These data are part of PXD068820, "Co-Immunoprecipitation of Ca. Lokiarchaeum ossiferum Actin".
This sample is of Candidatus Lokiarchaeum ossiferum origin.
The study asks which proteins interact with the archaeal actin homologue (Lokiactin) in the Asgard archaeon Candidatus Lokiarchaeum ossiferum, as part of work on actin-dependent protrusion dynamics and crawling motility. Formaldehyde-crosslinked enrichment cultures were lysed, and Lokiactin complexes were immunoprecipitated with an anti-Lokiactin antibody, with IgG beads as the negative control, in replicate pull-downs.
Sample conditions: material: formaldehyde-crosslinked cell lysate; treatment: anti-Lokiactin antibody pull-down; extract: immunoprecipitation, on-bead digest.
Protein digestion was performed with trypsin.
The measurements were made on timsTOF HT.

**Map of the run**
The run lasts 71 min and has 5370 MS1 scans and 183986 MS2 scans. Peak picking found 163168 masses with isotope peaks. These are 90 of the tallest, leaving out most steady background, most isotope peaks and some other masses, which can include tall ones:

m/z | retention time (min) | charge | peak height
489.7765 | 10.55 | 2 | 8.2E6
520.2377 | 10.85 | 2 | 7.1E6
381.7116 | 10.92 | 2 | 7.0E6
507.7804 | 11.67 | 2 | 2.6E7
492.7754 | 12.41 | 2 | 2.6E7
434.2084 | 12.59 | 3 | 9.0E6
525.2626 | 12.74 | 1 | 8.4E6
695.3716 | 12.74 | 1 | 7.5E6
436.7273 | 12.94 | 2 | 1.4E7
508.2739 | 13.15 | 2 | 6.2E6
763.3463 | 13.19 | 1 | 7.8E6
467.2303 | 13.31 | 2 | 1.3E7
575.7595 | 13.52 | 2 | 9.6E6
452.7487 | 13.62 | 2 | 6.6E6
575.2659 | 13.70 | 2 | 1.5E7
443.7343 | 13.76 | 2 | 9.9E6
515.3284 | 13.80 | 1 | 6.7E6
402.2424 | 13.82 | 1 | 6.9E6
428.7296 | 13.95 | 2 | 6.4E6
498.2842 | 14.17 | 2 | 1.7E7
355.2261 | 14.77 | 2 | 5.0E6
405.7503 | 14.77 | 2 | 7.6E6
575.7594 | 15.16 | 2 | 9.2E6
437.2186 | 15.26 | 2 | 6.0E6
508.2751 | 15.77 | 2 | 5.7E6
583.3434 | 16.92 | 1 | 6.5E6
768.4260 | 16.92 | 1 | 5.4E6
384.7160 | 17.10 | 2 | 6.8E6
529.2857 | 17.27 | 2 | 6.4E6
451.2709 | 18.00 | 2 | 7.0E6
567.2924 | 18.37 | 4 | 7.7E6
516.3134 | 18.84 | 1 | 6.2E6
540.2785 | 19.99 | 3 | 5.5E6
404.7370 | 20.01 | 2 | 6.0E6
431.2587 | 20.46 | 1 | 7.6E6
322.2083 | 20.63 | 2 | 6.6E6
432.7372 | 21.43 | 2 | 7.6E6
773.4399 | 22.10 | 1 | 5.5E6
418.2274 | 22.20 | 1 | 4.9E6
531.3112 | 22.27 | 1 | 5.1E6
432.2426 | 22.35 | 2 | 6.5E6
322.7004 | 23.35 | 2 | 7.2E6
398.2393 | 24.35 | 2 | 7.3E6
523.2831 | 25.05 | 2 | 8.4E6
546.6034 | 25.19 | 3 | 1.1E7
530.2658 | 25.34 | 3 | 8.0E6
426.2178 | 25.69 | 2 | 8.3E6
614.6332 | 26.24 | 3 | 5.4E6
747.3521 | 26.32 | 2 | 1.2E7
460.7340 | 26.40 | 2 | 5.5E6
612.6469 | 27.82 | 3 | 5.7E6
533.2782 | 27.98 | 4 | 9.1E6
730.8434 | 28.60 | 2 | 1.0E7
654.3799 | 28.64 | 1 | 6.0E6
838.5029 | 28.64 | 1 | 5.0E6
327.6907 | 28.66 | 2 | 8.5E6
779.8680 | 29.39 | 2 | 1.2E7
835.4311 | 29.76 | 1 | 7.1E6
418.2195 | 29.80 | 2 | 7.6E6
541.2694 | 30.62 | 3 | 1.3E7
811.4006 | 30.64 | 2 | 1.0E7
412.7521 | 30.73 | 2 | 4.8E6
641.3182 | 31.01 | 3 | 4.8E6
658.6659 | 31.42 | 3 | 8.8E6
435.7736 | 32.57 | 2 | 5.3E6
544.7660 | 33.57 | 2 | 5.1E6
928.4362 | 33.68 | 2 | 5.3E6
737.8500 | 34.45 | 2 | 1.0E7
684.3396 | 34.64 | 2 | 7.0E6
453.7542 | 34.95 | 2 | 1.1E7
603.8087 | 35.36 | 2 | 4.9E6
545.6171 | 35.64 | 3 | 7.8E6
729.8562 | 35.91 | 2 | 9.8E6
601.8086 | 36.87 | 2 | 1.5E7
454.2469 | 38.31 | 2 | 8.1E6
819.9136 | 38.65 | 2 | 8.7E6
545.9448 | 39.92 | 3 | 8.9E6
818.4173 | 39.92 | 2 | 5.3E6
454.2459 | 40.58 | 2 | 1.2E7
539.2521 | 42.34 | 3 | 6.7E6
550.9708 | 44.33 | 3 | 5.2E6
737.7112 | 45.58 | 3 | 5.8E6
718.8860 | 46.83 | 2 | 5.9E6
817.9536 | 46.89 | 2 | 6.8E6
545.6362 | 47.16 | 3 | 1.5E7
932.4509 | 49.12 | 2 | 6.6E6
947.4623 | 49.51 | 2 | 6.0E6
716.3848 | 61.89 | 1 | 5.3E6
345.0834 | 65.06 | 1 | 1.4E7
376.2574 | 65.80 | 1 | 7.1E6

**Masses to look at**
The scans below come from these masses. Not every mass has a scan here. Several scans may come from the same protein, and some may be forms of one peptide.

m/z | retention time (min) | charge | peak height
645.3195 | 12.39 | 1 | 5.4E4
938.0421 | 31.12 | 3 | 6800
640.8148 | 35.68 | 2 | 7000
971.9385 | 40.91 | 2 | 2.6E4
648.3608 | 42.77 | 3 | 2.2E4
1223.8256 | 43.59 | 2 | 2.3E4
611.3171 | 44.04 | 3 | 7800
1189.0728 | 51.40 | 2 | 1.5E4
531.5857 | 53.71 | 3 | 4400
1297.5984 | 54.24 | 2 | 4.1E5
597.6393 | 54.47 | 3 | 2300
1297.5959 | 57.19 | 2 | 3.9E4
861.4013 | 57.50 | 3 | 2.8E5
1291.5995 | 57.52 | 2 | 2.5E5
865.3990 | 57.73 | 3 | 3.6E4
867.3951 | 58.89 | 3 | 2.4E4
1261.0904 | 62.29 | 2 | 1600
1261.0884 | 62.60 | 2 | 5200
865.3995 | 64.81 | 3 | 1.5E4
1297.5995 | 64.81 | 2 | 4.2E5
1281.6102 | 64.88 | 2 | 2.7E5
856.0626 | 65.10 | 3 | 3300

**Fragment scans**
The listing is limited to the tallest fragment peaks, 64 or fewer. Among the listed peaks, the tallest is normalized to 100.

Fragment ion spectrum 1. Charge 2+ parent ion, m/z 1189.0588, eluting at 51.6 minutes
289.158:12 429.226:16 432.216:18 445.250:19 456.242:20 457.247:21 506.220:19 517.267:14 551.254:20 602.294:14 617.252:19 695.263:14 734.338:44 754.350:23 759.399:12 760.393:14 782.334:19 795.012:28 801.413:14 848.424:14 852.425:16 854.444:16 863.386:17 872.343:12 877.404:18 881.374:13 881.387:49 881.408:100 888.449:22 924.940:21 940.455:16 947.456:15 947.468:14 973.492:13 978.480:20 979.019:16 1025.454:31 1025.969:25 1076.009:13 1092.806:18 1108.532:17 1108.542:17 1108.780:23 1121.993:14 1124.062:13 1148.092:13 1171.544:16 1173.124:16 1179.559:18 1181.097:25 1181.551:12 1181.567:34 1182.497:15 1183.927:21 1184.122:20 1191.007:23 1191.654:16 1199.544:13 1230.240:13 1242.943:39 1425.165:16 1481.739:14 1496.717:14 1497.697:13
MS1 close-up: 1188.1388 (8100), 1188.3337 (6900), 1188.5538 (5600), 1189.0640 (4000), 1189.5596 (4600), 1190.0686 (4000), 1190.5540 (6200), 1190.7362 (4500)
Interpreted peaks:
  289.158 y(2)
  517.267 y(4)
  759.399 y(6)
  888.449 y(7)
  1179.559 y(9)
  1496.717 y(12)
  1025.454 y(16)^2+
  456.242 b(4)
  734.338 b(6)
  881.408 b(7)
  863.386 b(7)-18
  506.220 internal VQYD
Call: VEVQYDFPGYQYEIEEVNR [confident]
Source protein: D-xylose 1-dehydrogenase (NADP(+)) 2 (NEF87_002213, A0ABY6HQZ1)

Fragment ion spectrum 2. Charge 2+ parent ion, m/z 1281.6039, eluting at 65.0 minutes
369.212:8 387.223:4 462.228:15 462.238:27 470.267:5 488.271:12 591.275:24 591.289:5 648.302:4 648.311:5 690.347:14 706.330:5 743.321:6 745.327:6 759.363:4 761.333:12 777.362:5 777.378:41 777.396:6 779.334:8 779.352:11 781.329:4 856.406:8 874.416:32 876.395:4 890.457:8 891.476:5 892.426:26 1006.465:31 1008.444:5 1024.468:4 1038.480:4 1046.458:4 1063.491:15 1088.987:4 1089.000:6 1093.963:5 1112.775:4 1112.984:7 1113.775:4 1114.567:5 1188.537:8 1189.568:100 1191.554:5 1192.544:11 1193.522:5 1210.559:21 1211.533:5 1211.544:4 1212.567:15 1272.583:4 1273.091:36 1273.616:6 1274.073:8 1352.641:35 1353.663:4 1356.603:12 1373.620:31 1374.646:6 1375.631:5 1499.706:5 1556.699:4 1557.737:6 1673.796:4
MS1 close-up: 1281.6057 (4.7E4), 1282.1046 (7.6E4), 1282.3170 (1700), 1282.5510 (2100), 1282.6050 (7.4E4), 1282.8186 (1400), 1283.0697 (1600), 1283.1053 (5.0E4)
Interpreted peaks:
  462.238 y(3)
  591.275 y(4)
  690.347 y(5)
  777.378 y(6)
  890.457 y(7)
  1189.568 y(10)
  1352.641 y(11)
  1499.706 y(12)
  1556.699 y(13)
  1188.537 y(20)^2+
  387.223 b(4)
  488.271 b(5)
  648.302 b(6)
  779.334 b(7)
  892.426 b(8)
  1006.465 b(9)
  1063.491 b(10)
  1210.559 b(11)
  1373.620 b(12)
  759.363 y(6)-18
  369.212 b(4)-18
  470.267 b(5)-18
  761.333 b(7)-18
  874.416 b(8)-18
  1046.458 b(10)-17
  1192.544 b(11)-18
  1193.522 b(11)-17
  1356.603 b(12)-17
  1272.583 precursor-18^2+
  1273.091 precursor-17^2+
Call: SVSLTC(+57.02)MINGFYPSDISVEWEK [confident]

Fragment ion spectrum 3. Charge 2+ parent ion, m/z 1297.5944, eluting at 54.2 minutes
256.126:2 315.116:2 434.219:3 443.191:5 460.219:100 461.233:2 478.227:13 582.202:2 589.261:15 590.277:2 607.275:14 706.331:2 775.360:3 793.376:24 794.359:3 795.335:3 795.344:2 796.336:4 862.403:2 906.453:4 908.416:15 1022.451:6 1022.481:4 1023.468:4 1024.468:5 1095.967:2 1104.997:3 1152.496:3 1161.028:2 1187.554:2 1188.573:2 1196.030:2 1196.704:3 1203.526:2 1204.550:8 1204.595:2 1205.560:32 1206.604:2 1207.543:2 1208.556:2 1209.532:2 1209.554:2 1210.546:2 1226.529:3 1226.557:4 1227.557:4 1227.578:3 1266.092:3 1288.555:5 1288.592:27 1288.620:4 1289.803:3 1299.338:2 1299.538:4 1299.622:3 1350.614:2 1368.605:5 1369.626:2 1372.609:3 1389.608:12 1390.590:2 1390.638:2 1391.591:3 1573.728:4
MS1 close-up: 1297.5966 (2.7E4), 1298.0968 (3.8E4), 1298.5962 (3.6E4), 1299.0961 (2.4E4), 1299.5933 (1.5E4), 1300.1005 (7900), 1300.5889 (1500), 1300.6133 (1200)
Interpreted peaks: nothing assigned
Call: not identified

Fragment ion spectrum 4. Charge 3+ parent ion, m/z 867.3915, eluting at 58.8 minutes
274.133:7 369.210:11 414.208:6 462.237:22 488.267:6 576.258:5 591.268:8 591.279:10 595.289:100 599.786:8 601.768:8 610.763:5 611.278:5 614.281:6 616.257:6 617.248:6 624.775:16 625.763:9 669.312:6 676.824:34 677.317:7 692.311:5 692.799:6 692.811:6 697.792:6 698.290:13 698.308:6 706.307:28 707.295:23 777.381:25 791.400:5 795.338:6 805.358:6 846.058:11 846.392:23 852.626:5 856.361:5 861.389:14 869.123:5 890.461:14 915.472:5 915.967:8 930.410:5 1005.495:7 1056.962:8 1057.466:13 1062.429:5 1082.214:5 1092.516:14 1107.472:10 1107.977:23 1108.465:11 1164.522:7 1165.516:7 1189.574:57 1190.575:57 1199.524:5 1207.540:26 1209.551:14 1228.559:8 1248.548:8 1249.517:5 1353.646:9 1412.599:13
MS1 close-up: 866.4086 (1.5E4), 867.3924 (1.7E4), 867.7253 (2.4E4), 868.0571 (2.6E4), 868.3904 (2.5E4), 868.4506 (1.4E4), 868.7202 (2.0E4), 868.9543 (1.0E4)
Interpreted peaks: nothing assigned
Call: no reliable match

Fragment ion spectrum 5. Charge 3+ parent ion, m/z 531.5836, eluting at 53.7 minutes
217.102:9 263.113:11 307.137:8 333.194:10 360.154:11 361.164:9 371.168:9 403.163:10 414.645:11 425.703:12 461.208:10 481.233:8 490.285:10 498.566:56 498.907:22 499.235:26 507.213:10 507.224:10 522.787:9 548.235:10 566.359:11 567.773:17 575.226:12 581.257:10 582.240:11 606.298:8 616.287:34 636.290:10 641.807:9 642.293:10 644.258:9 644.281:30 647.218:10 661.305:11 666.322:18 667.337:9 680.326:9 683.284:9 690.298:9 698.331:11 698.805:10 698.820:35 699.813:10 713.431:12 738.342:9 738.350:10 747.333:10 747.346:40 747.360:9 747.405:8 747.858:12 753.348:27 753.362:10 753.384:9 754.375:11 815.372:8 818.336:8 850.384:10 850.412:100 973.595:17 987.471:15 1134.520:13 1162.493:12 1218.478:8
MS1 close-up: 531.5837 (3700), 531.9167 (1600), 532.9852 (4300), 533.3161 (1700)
Interpreted peaks:
  333.194 y(2)
  666.322 y(5)
  753.362 y(6)
  850.412 y(7)
  425.703 y(7)^2+
  987.471 y(8)
  1134.520 y(9)
  567.773 y(9)^2+
  698.820 y(11)^2+
  747.346 y(12)^2+
  498.566 y(12)^3+
  606.298 b(5)
  690.298 y(11)-17^2+
  738.342 y(12)-18^2+
  360.154 internal PDF
  507.224 internal PDFF
  644.281 internal PDFFH
Call: VPDFFHPSGFEWK [confident]
Source protein: D-xylose 1-dehydrogenase (NADP(+)) 2 (NEF87_002213, A0ABY6HQZ1)

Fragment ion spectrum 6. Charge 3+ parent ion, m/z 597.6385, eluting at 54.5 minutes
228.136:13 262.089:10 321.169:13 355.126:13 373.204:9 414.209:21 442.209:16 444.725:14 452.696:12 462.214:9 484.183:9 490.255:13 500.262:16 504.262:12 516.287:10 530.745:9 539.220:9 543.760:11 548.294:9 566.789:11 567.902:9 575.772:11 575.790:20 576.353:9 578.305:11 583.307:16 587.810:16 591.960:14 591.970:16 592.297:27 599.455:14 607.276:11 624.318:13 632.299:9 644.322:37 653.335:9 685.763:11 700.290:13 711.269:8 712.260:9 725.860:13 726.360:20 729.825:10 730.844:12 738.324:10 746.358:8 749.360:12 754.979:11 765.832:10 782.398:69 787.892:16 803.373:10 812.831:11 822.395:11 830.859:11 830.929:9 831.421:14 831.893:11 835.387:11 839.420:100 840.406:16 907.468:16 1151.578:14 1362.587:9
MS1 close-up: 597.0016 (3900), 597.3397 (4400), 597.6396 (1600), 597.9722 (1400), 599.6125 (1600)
Interpreted peaks:
  575.790 y(10)^2+
  644.322 y(11)^2+
  725.860 y(12)^2+
  782.398 y(13)^2+
  839.420 y(14)^2+
  228.136 b(2)
  321.169 b(5)^2+
  444.725 y(8)-18^2+
  566.789 y(10)-18^2+
  624.318 b(5)-17
  607.276 b(10)-17^2+
  591.970 precursor-17^3+
  726.360 y(12)^2+ M+1
Call: INIYHPFTDELMGIK [probable]
Source protein: Acetate--CoA ligase [ADP-forming] (NEF87_000084, A0ABY6HMT3)

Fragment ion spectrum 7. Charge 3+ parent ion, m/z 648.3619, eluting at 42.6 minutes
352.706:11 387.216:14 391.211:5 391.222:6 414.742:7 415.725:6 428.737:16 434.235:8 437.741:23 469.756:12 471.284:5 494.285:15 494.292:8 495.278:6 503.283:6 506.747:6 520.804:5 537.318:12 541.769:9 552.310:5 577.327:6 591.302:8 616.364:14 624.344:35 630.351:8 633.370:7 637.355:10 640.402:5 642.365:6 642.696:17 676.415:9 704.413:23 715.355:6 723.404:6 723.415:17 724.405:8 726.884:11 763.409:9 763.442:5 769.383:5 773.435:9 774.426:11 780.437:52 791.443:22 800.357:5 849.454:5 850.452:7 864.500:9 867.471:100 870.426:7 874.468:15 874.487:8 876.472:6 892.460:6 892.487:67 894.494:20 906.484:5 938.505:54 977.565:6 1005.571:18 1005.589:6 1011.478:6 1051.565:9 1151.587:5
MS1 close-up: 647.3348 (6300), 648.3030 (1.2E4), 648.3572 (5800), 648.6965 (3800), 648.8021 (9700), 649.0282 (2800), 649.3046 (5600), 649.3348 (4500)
Interpreted peaks:
  537.318 y(4)
  624.344 y(5)
  723.415 y(6)
  780.437 y(7)
  867.471 y(8)
  434.235 y(8)^2+
  938.505 y(9)
  469.756 y(9)^2+
  633.370 b(5)
  791.443 b(7)
  892.487 b(8)
  1005.571 b(9)
  763.409 y(7)-17
  849.454 y(8)-18
  850.452 y(8)-17
  874.468 b(8)-18
  977.565 a(9)
  642.365 precursor-18^3+
  391.211 internal SRF
Call: (+43.01)-LLIYSASTLASGVSSRFK [probable]

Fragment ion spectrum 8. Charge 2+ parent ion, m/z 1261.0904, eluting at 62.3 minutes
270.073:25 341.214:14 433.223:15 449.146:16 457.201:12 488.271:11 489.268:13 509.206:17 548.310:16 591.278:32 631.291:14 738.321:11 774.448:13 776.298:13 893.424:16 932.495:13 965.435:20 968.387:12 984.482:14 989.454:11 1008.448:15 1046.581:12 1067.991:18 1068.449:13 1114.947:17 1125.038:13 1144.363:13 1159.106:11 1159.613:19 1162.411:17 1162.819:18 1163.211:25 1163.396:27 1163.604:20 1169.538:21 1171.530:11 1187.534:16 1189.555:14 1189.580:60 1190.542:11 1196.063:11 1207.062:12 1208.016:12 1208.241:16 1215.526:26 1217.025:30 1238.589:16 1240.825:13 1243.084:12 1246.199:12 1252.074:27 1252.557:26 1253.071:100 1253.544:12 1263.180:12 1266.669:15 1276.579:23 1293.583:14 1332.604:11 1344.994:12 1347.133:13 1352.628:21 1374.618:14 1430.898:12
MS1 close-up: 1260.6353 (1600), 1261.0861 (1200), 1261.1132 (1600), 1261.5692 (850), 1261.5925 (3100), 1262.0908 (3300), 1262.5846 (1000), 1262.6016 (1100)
Against scan 2, this peptide measures about 41.03 Da lighter. The peaks in common include that scan's b(5), y(10) and y(11). Shifted by that mass: scan 2's b(7) to 738.321, b(9) to 965.435, b(11) to 1169.538, b(12) to 1332.604.
Interpreted peaks:
  1189.580 y(10)
  1352.628 y(11)
  1067.991 y(18)^2+
  488.271 b(5)
  591.278 b(6)
  738.321 b(7)
  965.435 b(9)
  1169.538 b(11)
  1332.604 b(12)
  1008.448 y(17)-18^2+
  1252.074 precursor-18^2+
  1252.557 precursor-17^2+
Call: SVSLTCM(+15.99)INGFYPSDISVEWEK [likely]

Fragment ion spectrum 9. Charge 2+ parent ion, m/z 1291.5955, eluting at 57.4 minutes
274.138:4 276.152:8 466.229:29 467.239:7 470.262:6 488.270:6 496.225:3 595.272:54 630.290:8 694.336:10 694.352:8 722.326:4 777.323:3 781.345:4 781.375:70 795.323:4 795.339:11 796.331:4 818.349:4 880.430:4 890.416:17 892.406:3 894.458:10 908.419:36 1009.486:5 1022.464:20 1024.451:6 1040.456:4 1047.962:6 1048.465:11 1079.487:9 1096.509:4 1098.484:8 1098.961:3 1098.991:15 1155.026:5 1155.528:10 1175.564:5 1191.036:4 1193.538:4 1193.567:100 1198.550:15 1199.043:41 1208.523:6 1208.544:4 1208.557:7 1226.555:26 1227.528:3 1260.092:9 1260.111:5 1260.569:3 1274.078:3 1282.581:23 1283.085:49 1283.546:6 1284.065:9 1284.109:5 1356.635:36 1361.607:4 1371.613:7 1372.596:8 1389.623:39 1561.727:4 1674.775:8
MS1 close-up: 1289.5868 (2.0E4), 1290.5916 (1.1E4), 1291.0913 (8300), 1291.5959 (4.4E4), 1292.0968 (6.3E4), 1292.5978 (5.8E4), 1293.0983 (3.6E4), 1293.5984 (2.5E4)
Interpreted peaks:
  276.152 y(2)
  466.229 y(3)
  595.272 y(4)
  694.336 y(5)
  781.375 y(6)
  894.458 y(7)
  1009.486 y(8)
  1096.509 y(9)
  1193.567 y(10)
  1356.635 y(11)
  1674.775 y(14)
  1047.962 y(17)^2+
  1098.484 y(18)^2+
  1155.026 y(19)^2+
  1198.550 y(20)^2+
  274.138 b(3)
  488.270 b(5)
  795.339 b(7)
  908.419 b(8)
  1022.464 b(9)
  1079.487 b(10)
  1226.555 b(11)
  1389.623 b(12)
  1175.564 y(10)-18
  470.262 b(5)-18
  630.290 b(6)-18
  777.323 b(7)-18
  890.416 b(8)-18
  1208.544 b(11)-18
  1371.613 b(12)-18
  1372.596 b(12)-17
  880.430 a(8)
  1282.581 precursor-18^2+
  1283.085 precursor-17^2+
  1048.465 y(17)^2+ M+1
  1098.991 y(18)^2+ M+1
  1155.528 y(19)^2+ M+1
  1199.043 y(20)^2+ M+1
Call: SVSLTC(+57.02)M(+15.99)INGFYPSDISVEW(+3.99)EK [probable]

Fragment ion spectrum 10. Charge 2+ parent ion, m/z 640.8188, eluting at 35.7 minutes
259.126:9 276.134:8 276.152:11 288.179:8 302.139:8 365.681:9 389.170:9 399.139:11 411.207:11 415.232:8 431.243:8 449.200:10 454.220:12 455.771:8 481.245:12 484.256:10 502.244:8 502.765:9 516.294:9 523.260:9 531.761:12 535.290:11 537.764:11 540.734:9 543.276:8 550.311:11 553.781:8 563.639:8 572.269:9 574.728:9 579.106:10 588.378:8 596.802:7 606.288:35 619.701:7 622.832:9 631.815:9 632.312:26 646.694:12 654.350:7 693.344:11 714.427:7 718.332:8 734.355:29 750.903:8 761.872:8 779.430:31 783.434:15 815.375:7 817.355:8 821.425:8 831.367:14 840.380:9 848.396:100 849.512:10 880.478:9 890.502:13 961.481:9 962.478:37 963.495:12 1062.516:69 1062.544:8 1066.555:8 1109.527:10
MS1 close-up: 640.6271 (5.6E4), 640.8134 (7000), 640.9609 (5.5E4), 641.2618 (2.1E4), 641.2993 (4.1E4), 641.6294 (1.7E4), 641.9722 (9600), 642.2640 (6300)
Interpreted peaks:
  276.152 y(2)
  606.288 y(5)
  734.355 y(6)
  848.396 y(7)
  961.481 y(8)
  481.245 y(8)^2+
  1062.516 y(9)
  531.761 y(9)^2+
  259.126 y(2)-17
  831.367 y(7)-17
  523.260 y(9)-17^2+
  415.232 b(4)-18
  631.815 precursor-18^2+
  632.312 precursor-17^2+
Call: AFTLNQMQAEK [confident]
Source protein: D-xylose 1-dehydrogenase (NADP(+)) 2 (NEF87_002213, A0ABY6HQZ1)

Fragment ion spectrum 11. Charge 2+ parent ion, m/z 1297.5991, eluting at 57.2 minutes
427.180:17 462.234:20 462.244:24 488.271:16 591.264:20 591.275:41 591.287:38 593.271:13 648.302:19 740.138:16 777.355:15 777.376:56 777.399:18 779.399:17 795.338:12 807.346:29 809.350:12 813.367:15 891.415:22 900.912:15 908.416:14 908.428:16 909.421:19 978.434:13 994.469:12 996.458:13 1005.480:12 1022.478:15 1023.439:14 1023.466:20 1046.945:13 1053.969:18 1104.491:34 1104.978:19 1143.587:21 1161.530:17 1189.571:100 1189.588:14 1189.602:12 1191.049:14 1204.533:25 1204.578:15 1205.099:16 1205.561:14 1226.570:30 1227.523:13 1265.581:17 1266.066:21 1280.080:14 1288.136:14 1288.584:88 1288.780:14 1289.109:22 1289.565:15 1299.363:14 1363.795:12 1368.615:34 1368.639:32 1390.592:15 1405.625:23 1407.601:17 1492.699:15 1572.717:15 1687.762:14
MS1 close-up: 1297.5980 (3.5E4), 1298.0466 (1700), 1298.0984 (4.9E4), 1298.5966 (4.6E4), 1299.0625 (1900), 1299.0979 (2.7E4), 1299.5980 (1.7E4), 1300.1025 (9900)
Interpreted peaks:
  462.234 y(3)
  591.275 y(4)
  777.376 y(6)
  1005.480 y(8)
  1205.561 y(10)
  1368.639 y(11)
  1572.717 y(13)
  1053.969 y(17)^2+
  1104.491 y(18)^2+
  1204.533 y(20)^2+
  488.271 b(5)
  648.302 b(6)
  795.338 b(7)
  908.416 b(8)
  1022.478 b(9)
  1226.570 b(11)
  891.415 y(15)-18^2+
  994.469 a(9)
  1288.584 precursor-18^2+
Call: SVSLTC(+57.02)M(+15.99)INGFYP(+15.99)SDISVEWEK [unlikely]

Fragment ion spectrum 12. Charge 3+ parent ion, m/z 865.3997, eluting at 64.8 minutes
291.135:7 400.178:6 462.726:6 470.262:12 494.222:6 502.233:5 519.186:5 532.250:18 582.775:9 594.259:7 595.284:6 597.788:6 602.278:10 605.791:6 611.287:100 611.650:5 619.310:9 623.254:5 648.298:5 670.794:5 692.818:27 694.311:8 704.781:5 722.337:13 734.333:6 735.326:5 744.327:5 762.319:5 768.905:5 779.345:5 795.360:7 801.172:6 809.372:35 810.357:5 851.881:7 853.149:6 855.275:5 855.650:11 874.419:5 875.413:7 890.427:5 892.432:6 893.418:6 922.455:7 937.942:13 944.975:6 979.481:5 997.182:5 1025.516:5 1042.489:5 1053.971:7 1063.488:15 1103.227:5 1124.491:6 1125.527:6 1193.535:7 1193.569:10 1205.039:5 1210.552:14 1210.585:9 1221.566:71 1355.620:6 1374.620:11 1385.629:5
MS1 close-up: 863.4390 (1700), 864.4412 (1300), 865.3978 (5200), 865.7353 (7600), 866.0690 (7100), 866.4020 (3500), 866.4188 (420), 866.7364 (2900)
Relative to scan 2, the neutral mass is about 31.98 Da heavier. Recurring here: that scan's b(6), b(7), b(8), b(10) and b(11). Shifted by that mass: scan 2's y(3) to 494.222, y(5) to 722.337, y(6) to 809.372, y(7) to 922.455, y(10) to 1221.566.
Interpreted peaks:
  494.222 y(3)
  722.337 y(5)
  809.372 y(6)
  922.455 y(7)
  1124.491 y(9)
  1221.566 y(10)
  611.287 y(10)^2+
  692.818 y(11)^2+
  851.881 y(14)^2+
  1053.971 y(17)^2+
  648.298 b(6)
  779.345 b(7)
  892.432 b(8)
  1063.488 b(10)
  1210.552 b(11)
  602.278 y(10)-18^2+
  470.262 b(5)-18
  874.419 b(8)-18
  1193.535 b(11)-17
  1355.620 b(12)-18
Call: SVSLTC(+57.02)MINGFYPSDISVEW(+31.99)EK [probable]

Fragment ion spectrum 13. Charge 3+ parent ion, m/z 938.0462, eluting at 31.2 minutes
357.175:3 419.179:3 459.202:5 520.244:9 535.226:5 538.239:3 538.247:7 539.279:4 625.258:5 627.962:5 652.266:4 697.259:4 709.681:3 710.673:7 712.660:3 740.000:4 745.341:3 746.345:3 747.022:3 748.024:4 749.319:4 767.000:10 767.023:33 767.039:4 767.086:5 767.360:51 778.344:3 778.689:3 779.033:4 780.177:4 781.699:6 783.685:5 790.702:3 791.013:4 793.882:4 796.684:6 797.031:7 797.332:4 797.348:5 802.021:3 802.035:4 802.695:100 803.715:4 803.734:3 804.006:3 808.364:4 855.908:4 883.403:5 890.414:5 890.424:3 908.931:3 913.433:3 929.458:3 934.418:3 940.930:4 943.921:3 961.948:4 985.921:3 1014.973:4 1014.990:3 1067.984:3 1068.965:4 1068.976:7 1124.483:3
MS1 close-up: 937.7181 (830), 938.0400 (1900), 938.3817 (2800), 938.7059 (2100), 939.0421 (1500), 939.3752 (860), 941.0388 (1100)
Interpreted peaks: nothing assigned
Call: unidentified

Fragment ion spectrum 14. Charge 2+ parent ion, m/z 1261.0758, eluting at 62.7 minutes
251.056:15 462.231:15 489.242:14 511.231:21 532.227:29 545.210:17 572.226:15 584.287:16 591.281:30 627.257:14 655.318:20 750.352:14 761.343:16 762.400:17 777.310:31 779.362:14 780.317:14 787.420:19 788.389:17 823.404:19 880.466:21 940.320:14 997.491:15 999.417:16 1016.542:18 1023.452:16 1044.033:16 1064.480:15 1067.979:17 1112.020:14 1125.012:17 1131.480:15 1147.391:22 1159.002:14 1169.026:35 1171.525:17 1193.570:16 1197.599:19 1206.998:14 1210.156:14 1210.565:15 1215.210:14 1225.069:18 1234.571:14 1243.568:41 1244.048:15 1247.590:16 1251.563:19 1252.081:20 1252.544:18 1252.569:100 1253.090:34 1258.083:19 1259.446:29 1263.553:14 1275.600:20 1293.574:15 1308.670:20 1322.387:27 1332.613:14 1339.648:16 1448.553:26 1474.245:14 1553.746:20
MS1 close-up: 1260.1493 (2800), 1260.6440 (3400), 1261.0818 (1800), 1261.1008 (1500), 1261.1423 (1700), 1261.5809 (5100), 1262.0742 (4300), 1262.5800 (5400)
Interpreted peaks: nothing assigned
Call: unassigned

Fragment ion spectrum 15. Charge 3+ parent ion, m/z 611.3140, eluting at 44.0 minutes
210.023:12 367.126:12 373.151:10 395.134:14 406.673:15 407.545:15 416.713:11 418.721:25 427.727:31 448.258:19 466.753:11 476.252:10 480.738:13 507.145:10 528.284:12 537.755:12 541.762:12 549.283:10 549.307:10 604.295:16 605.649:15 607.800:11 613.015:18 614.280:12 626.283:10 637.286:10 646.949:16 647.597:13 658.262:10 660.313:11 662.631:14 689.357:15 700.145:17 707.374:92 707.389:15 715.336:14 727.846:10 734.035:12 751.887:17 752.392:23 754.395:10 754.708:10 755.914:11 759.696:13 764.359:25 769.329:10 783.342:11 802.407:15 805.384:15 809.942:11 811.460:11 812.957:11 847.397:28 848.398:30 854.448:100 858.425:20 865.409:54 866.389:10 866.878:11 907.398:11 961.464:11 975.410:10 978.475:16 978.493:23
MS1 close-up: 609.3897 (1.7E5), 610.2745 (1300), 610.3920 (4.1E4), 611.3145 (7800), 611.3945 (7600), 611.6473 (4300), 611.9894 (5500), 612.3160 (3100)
Interpreted peaks:
  448.258 y(4)
  549.307 y(5)
  707.374 y(7)
  854.448 y(8)
  427.727 y(8)^2+
  751.887 y(14)^2+
  802.407 y(15)^2+
  764.359 b(7)
  865.409 b(8)
  978.493 b(9)
  689.357 y(7)-18
  418.721 y(8)-18^2+
  858.425 y(16)-17^2+
  847.397 b(8)-18
  480.738 b(9)-18^2+
  605.649 precursor-17^3+
  752.392 y(14)^2+ M+1
  848.398 b(8)-18 M+1
Call: VETPHEATIFGTTGMIK [confident]
Source protein: D-xylose 1-dehydrogenase (NADP(+)) 2 (NEF87_002213, A0ABY6HQZ1)

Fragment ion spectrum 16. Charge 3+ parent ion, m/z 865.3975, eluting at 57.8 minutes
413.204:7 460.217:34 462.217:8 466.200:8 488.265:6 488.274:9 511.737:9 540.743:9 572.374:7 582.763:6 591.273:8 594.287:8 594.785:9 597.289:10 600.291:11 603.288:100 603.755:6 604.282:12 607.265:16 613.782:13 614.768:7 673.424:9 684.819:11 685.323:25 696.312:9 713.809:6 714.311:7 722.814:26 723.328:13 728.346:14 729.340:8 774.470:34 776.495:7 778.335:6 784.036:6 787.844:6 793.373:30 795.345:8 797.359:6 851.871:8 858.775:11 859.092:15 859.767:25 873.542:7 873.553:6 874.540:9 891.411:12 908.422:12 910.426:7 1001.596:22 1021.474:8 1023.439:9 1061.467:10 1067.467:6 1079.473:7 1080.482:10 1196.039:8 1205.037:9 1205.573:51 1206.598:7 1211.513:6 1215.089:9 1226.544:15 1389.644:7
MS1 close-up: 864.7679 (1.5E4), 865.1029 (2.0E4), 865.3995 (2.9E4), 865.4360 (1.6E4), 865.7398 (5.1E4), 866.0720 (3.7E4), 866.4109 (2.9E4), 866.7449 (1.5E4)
Interpreted peaks:
  607.265 y(4)
  793.373 y(6)
  1021.474 y(8)
  1205.573 y(10)
  603.288 y(10)^2+
  684.819 y(11)^2+
  488.274 b(5)
  795.345 b(7)
  908.422 b(8)
  1079.473 b(10)
  1226.544 b(11)
  1389.644 b(12)
  460.217 y(3)-18
  594.287 y(10)-18^2+
  594.785 y(10)-17^2+
  891.411 y(15)-18^2+
  1196.039 y(20)-17^2+
  1061.467 b(10)-18
  413.204 internal PSDI
Call: SVSLTC(+57.02)M(+15.99)INGFYPSDISVEW(+15.99)EK [unlikely]

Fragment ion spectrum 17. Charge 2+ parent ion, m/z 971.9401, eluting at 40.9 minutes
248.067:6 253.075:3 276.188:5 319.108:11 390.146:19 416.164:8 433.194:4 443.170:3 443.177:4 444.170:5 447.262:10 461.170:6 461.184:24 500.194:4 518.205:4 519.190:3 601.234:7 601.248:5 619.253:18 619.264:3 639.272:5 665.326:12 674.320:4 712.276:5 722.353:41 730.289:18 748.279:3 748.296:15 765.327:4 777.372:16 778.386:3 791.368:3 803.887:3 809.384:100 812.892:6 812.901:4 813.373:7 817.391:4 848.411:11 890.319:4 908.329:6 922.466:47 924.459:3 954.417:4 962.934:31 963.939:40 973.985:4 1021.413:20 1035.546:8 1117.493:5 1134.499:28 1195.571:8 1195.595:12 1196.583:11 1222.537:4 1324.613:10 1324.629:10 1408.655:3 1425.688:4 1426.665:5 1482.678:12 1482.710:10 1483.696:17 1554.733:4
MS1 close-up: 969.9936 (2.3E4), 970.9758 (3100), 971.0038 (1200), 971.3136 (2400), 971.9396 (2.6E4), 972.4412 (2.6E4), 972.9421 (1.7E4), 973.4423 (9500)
Interpreted peaks:
  809.384 y(7)
  1195.595 y(10)
  1324.629 y(11)
  1425.688 y(12)
  1482.710 y(13)
  777.372 y(14)^2+
  812.892 y(15)^2+
  848.411 y(16)^2+
  248.067 b(2)
  319.108 b(3)
  390.146 b(4)
  461.184 b(5)
  518.205 b(6)
  619.253 b(7)
  748.296 b(8)
  908.329 b(9)
  1021.413 b(10)
  1134.499 b(11)
  1408.655 y(12)-17
  803.887 y(15)-18^2+
  443.170 b(5)-18
  500.194 b(6)-18
  601.234 b(7)-18
  730.289 b(8)-18
  890.319 b(9)-18
  962.934 precursor-18^2+
Call: SC(+57.02)AAAGTEC(+57.02)LIFGWGNTK [likely]

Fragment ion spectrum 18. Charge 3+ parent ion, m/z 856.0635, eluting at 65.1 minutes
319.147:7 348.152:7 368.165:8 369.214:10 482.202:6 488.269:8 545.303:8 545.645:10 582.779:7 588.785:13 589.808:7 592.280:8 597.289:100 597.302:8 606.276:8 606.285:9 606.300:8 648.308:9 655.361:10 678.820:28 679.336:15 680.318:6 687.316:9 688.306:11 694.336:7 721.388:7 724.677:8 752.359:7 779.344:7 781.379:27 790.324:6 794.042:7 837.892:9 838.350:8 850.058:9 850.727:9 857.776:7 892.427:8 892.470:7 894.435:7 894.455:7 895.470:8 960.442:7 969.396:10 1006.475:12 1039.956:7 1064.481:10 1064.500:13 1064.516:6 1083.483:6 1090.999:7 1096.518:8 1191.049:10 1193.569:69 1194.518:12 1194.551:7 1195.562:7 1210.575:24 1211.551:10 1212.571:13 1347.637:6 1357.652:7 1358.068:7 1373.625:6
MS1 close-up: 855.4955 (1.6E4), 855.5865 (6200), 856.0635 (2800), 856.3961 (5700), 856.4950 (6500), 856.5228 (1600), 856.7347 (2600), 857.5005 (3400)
Relative to scan 2, the neutral mass is about 3.98 Da heavier. The peaks in common include that scan's b(5), b(6), b(7), b(8), b(9), b(11) and b(12). Moved by the same mass: that scan's y(5) to 694.336, y(10) to 1193.569.
Interpreted peaks:
  694.336 y(5)
  781.379 y(6)
  894.455 y(7)
  1096.518 y(9)
  1193.569 y(10)
  597.289 y(10)^2+
  678.820 y(11)^2+
  752.359 y(12)^2+
  837.892 y(14)^2+
  894.435 y(15)^2+
  1039.956 y(17)^2+
  488.269 b(5)
  648.308 b(6)
  779.344 b(7)
  892.427 b(8)
  1006.475 b(9)
  1210.575 b(11)
  1373.625 b(12)
  588.785 y(10)-17^2+
  369.214 b(4)-18
  850.058 precursor-18^3+
  482.202 internal NGFY
Call: SVSLTC(+57.02)MINGFYPSDISVEW(+3.99)EK [probable]

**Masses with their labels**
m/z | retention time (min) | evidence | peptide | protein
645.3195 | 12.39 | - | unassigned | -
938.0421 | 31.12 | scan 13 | unassigned | -
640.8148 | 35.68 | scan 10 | AFTLNQMQAEK | D-xylose 1-dehydrogenase (NADP(+)) 2 (A0ABY6HQZ1)
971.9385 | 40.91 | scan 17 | SC(+57.02)AAAGTEC(+57.02)LIFGWGNTK (uncertain) | -
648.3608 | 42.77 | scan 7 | (+43.01)-LLIYSASTLASGVSSRFK | -
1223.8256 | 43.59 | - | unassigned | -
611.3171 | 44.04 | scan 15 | VETPHEATIFGTTGMIK | D-xylose 1-dehydrogenase (NADP(+)) 2 (A0ABY6HQZ1)
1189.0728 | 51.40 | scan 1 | VEVQYDFPGYQYEIEEVNR | D-xylose 1-dehydrogenase (NADP(+)) 2 (A0ABY6HQZ1)
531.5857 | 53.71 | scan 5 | VPDFFHPSGFEWK | D-xylose 1-dehydrogenase (NADP(+)) 2 (A0ABY6HQZ1)
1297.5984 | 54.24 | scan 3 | unassigned | -
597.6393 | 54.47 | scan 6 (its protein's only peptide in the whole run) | INIYHPFTDELMGIK | Acetate--CoA ligase [ADP-forming] (A0ABY6HMT3) (rests on one peptide)
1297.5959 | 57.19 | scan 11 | SVSLTC(+57.02)M(+15.99)INGFYP(+15.99)SDISVEWEK (only a guess) | -
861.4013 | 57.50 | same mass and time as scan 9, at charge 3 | SVSLTC(+57.02)M(+15.99)INGFYPSDISVEW(+3.99)EK | -
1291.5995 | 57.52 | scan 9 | SVSLTC(+57.02)M(+15.99)INGFYPSDISVEW(+3.99)EK | -
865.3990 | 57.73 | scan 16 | SVSLTC(+57.02)M(+15.99)INGFYPSDISVEW(+15.99)EK (only a guess) | -
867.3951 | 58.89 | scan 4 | unassigned | -
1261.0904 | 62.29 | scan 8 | SVSLTCM(+15.99)INGFYPSDISVEWEK (uncertain) | -
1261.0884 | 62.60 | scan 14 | unassigned | -
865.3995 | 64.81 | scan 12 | SVSLTC(+57.02)MINGFYPSDISVEW(+31.99)EK | -
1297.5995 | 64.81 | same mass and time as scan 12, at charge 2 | SVSLTC(+57.02)MINGFYPSDISVEW(+31.99)EK | -
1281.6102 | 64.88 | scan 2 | SVSLTC(+57.02)MINGFYPSDISVEWEK | -
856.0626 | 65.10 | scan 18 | SVSLTC(+57.02)MINGFYPSDISVEW(+3.99)EK | -

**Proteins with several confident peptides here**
- Scans 1, 5, 10 and 15: 4 peptides of D-xylose 1-dehydrogenase (NADP(+)) 2 (NEF87_002213, A0ABY6HQZ1). These scans cover residues 98-108, 233-262 and 272-290 of its 330 residues.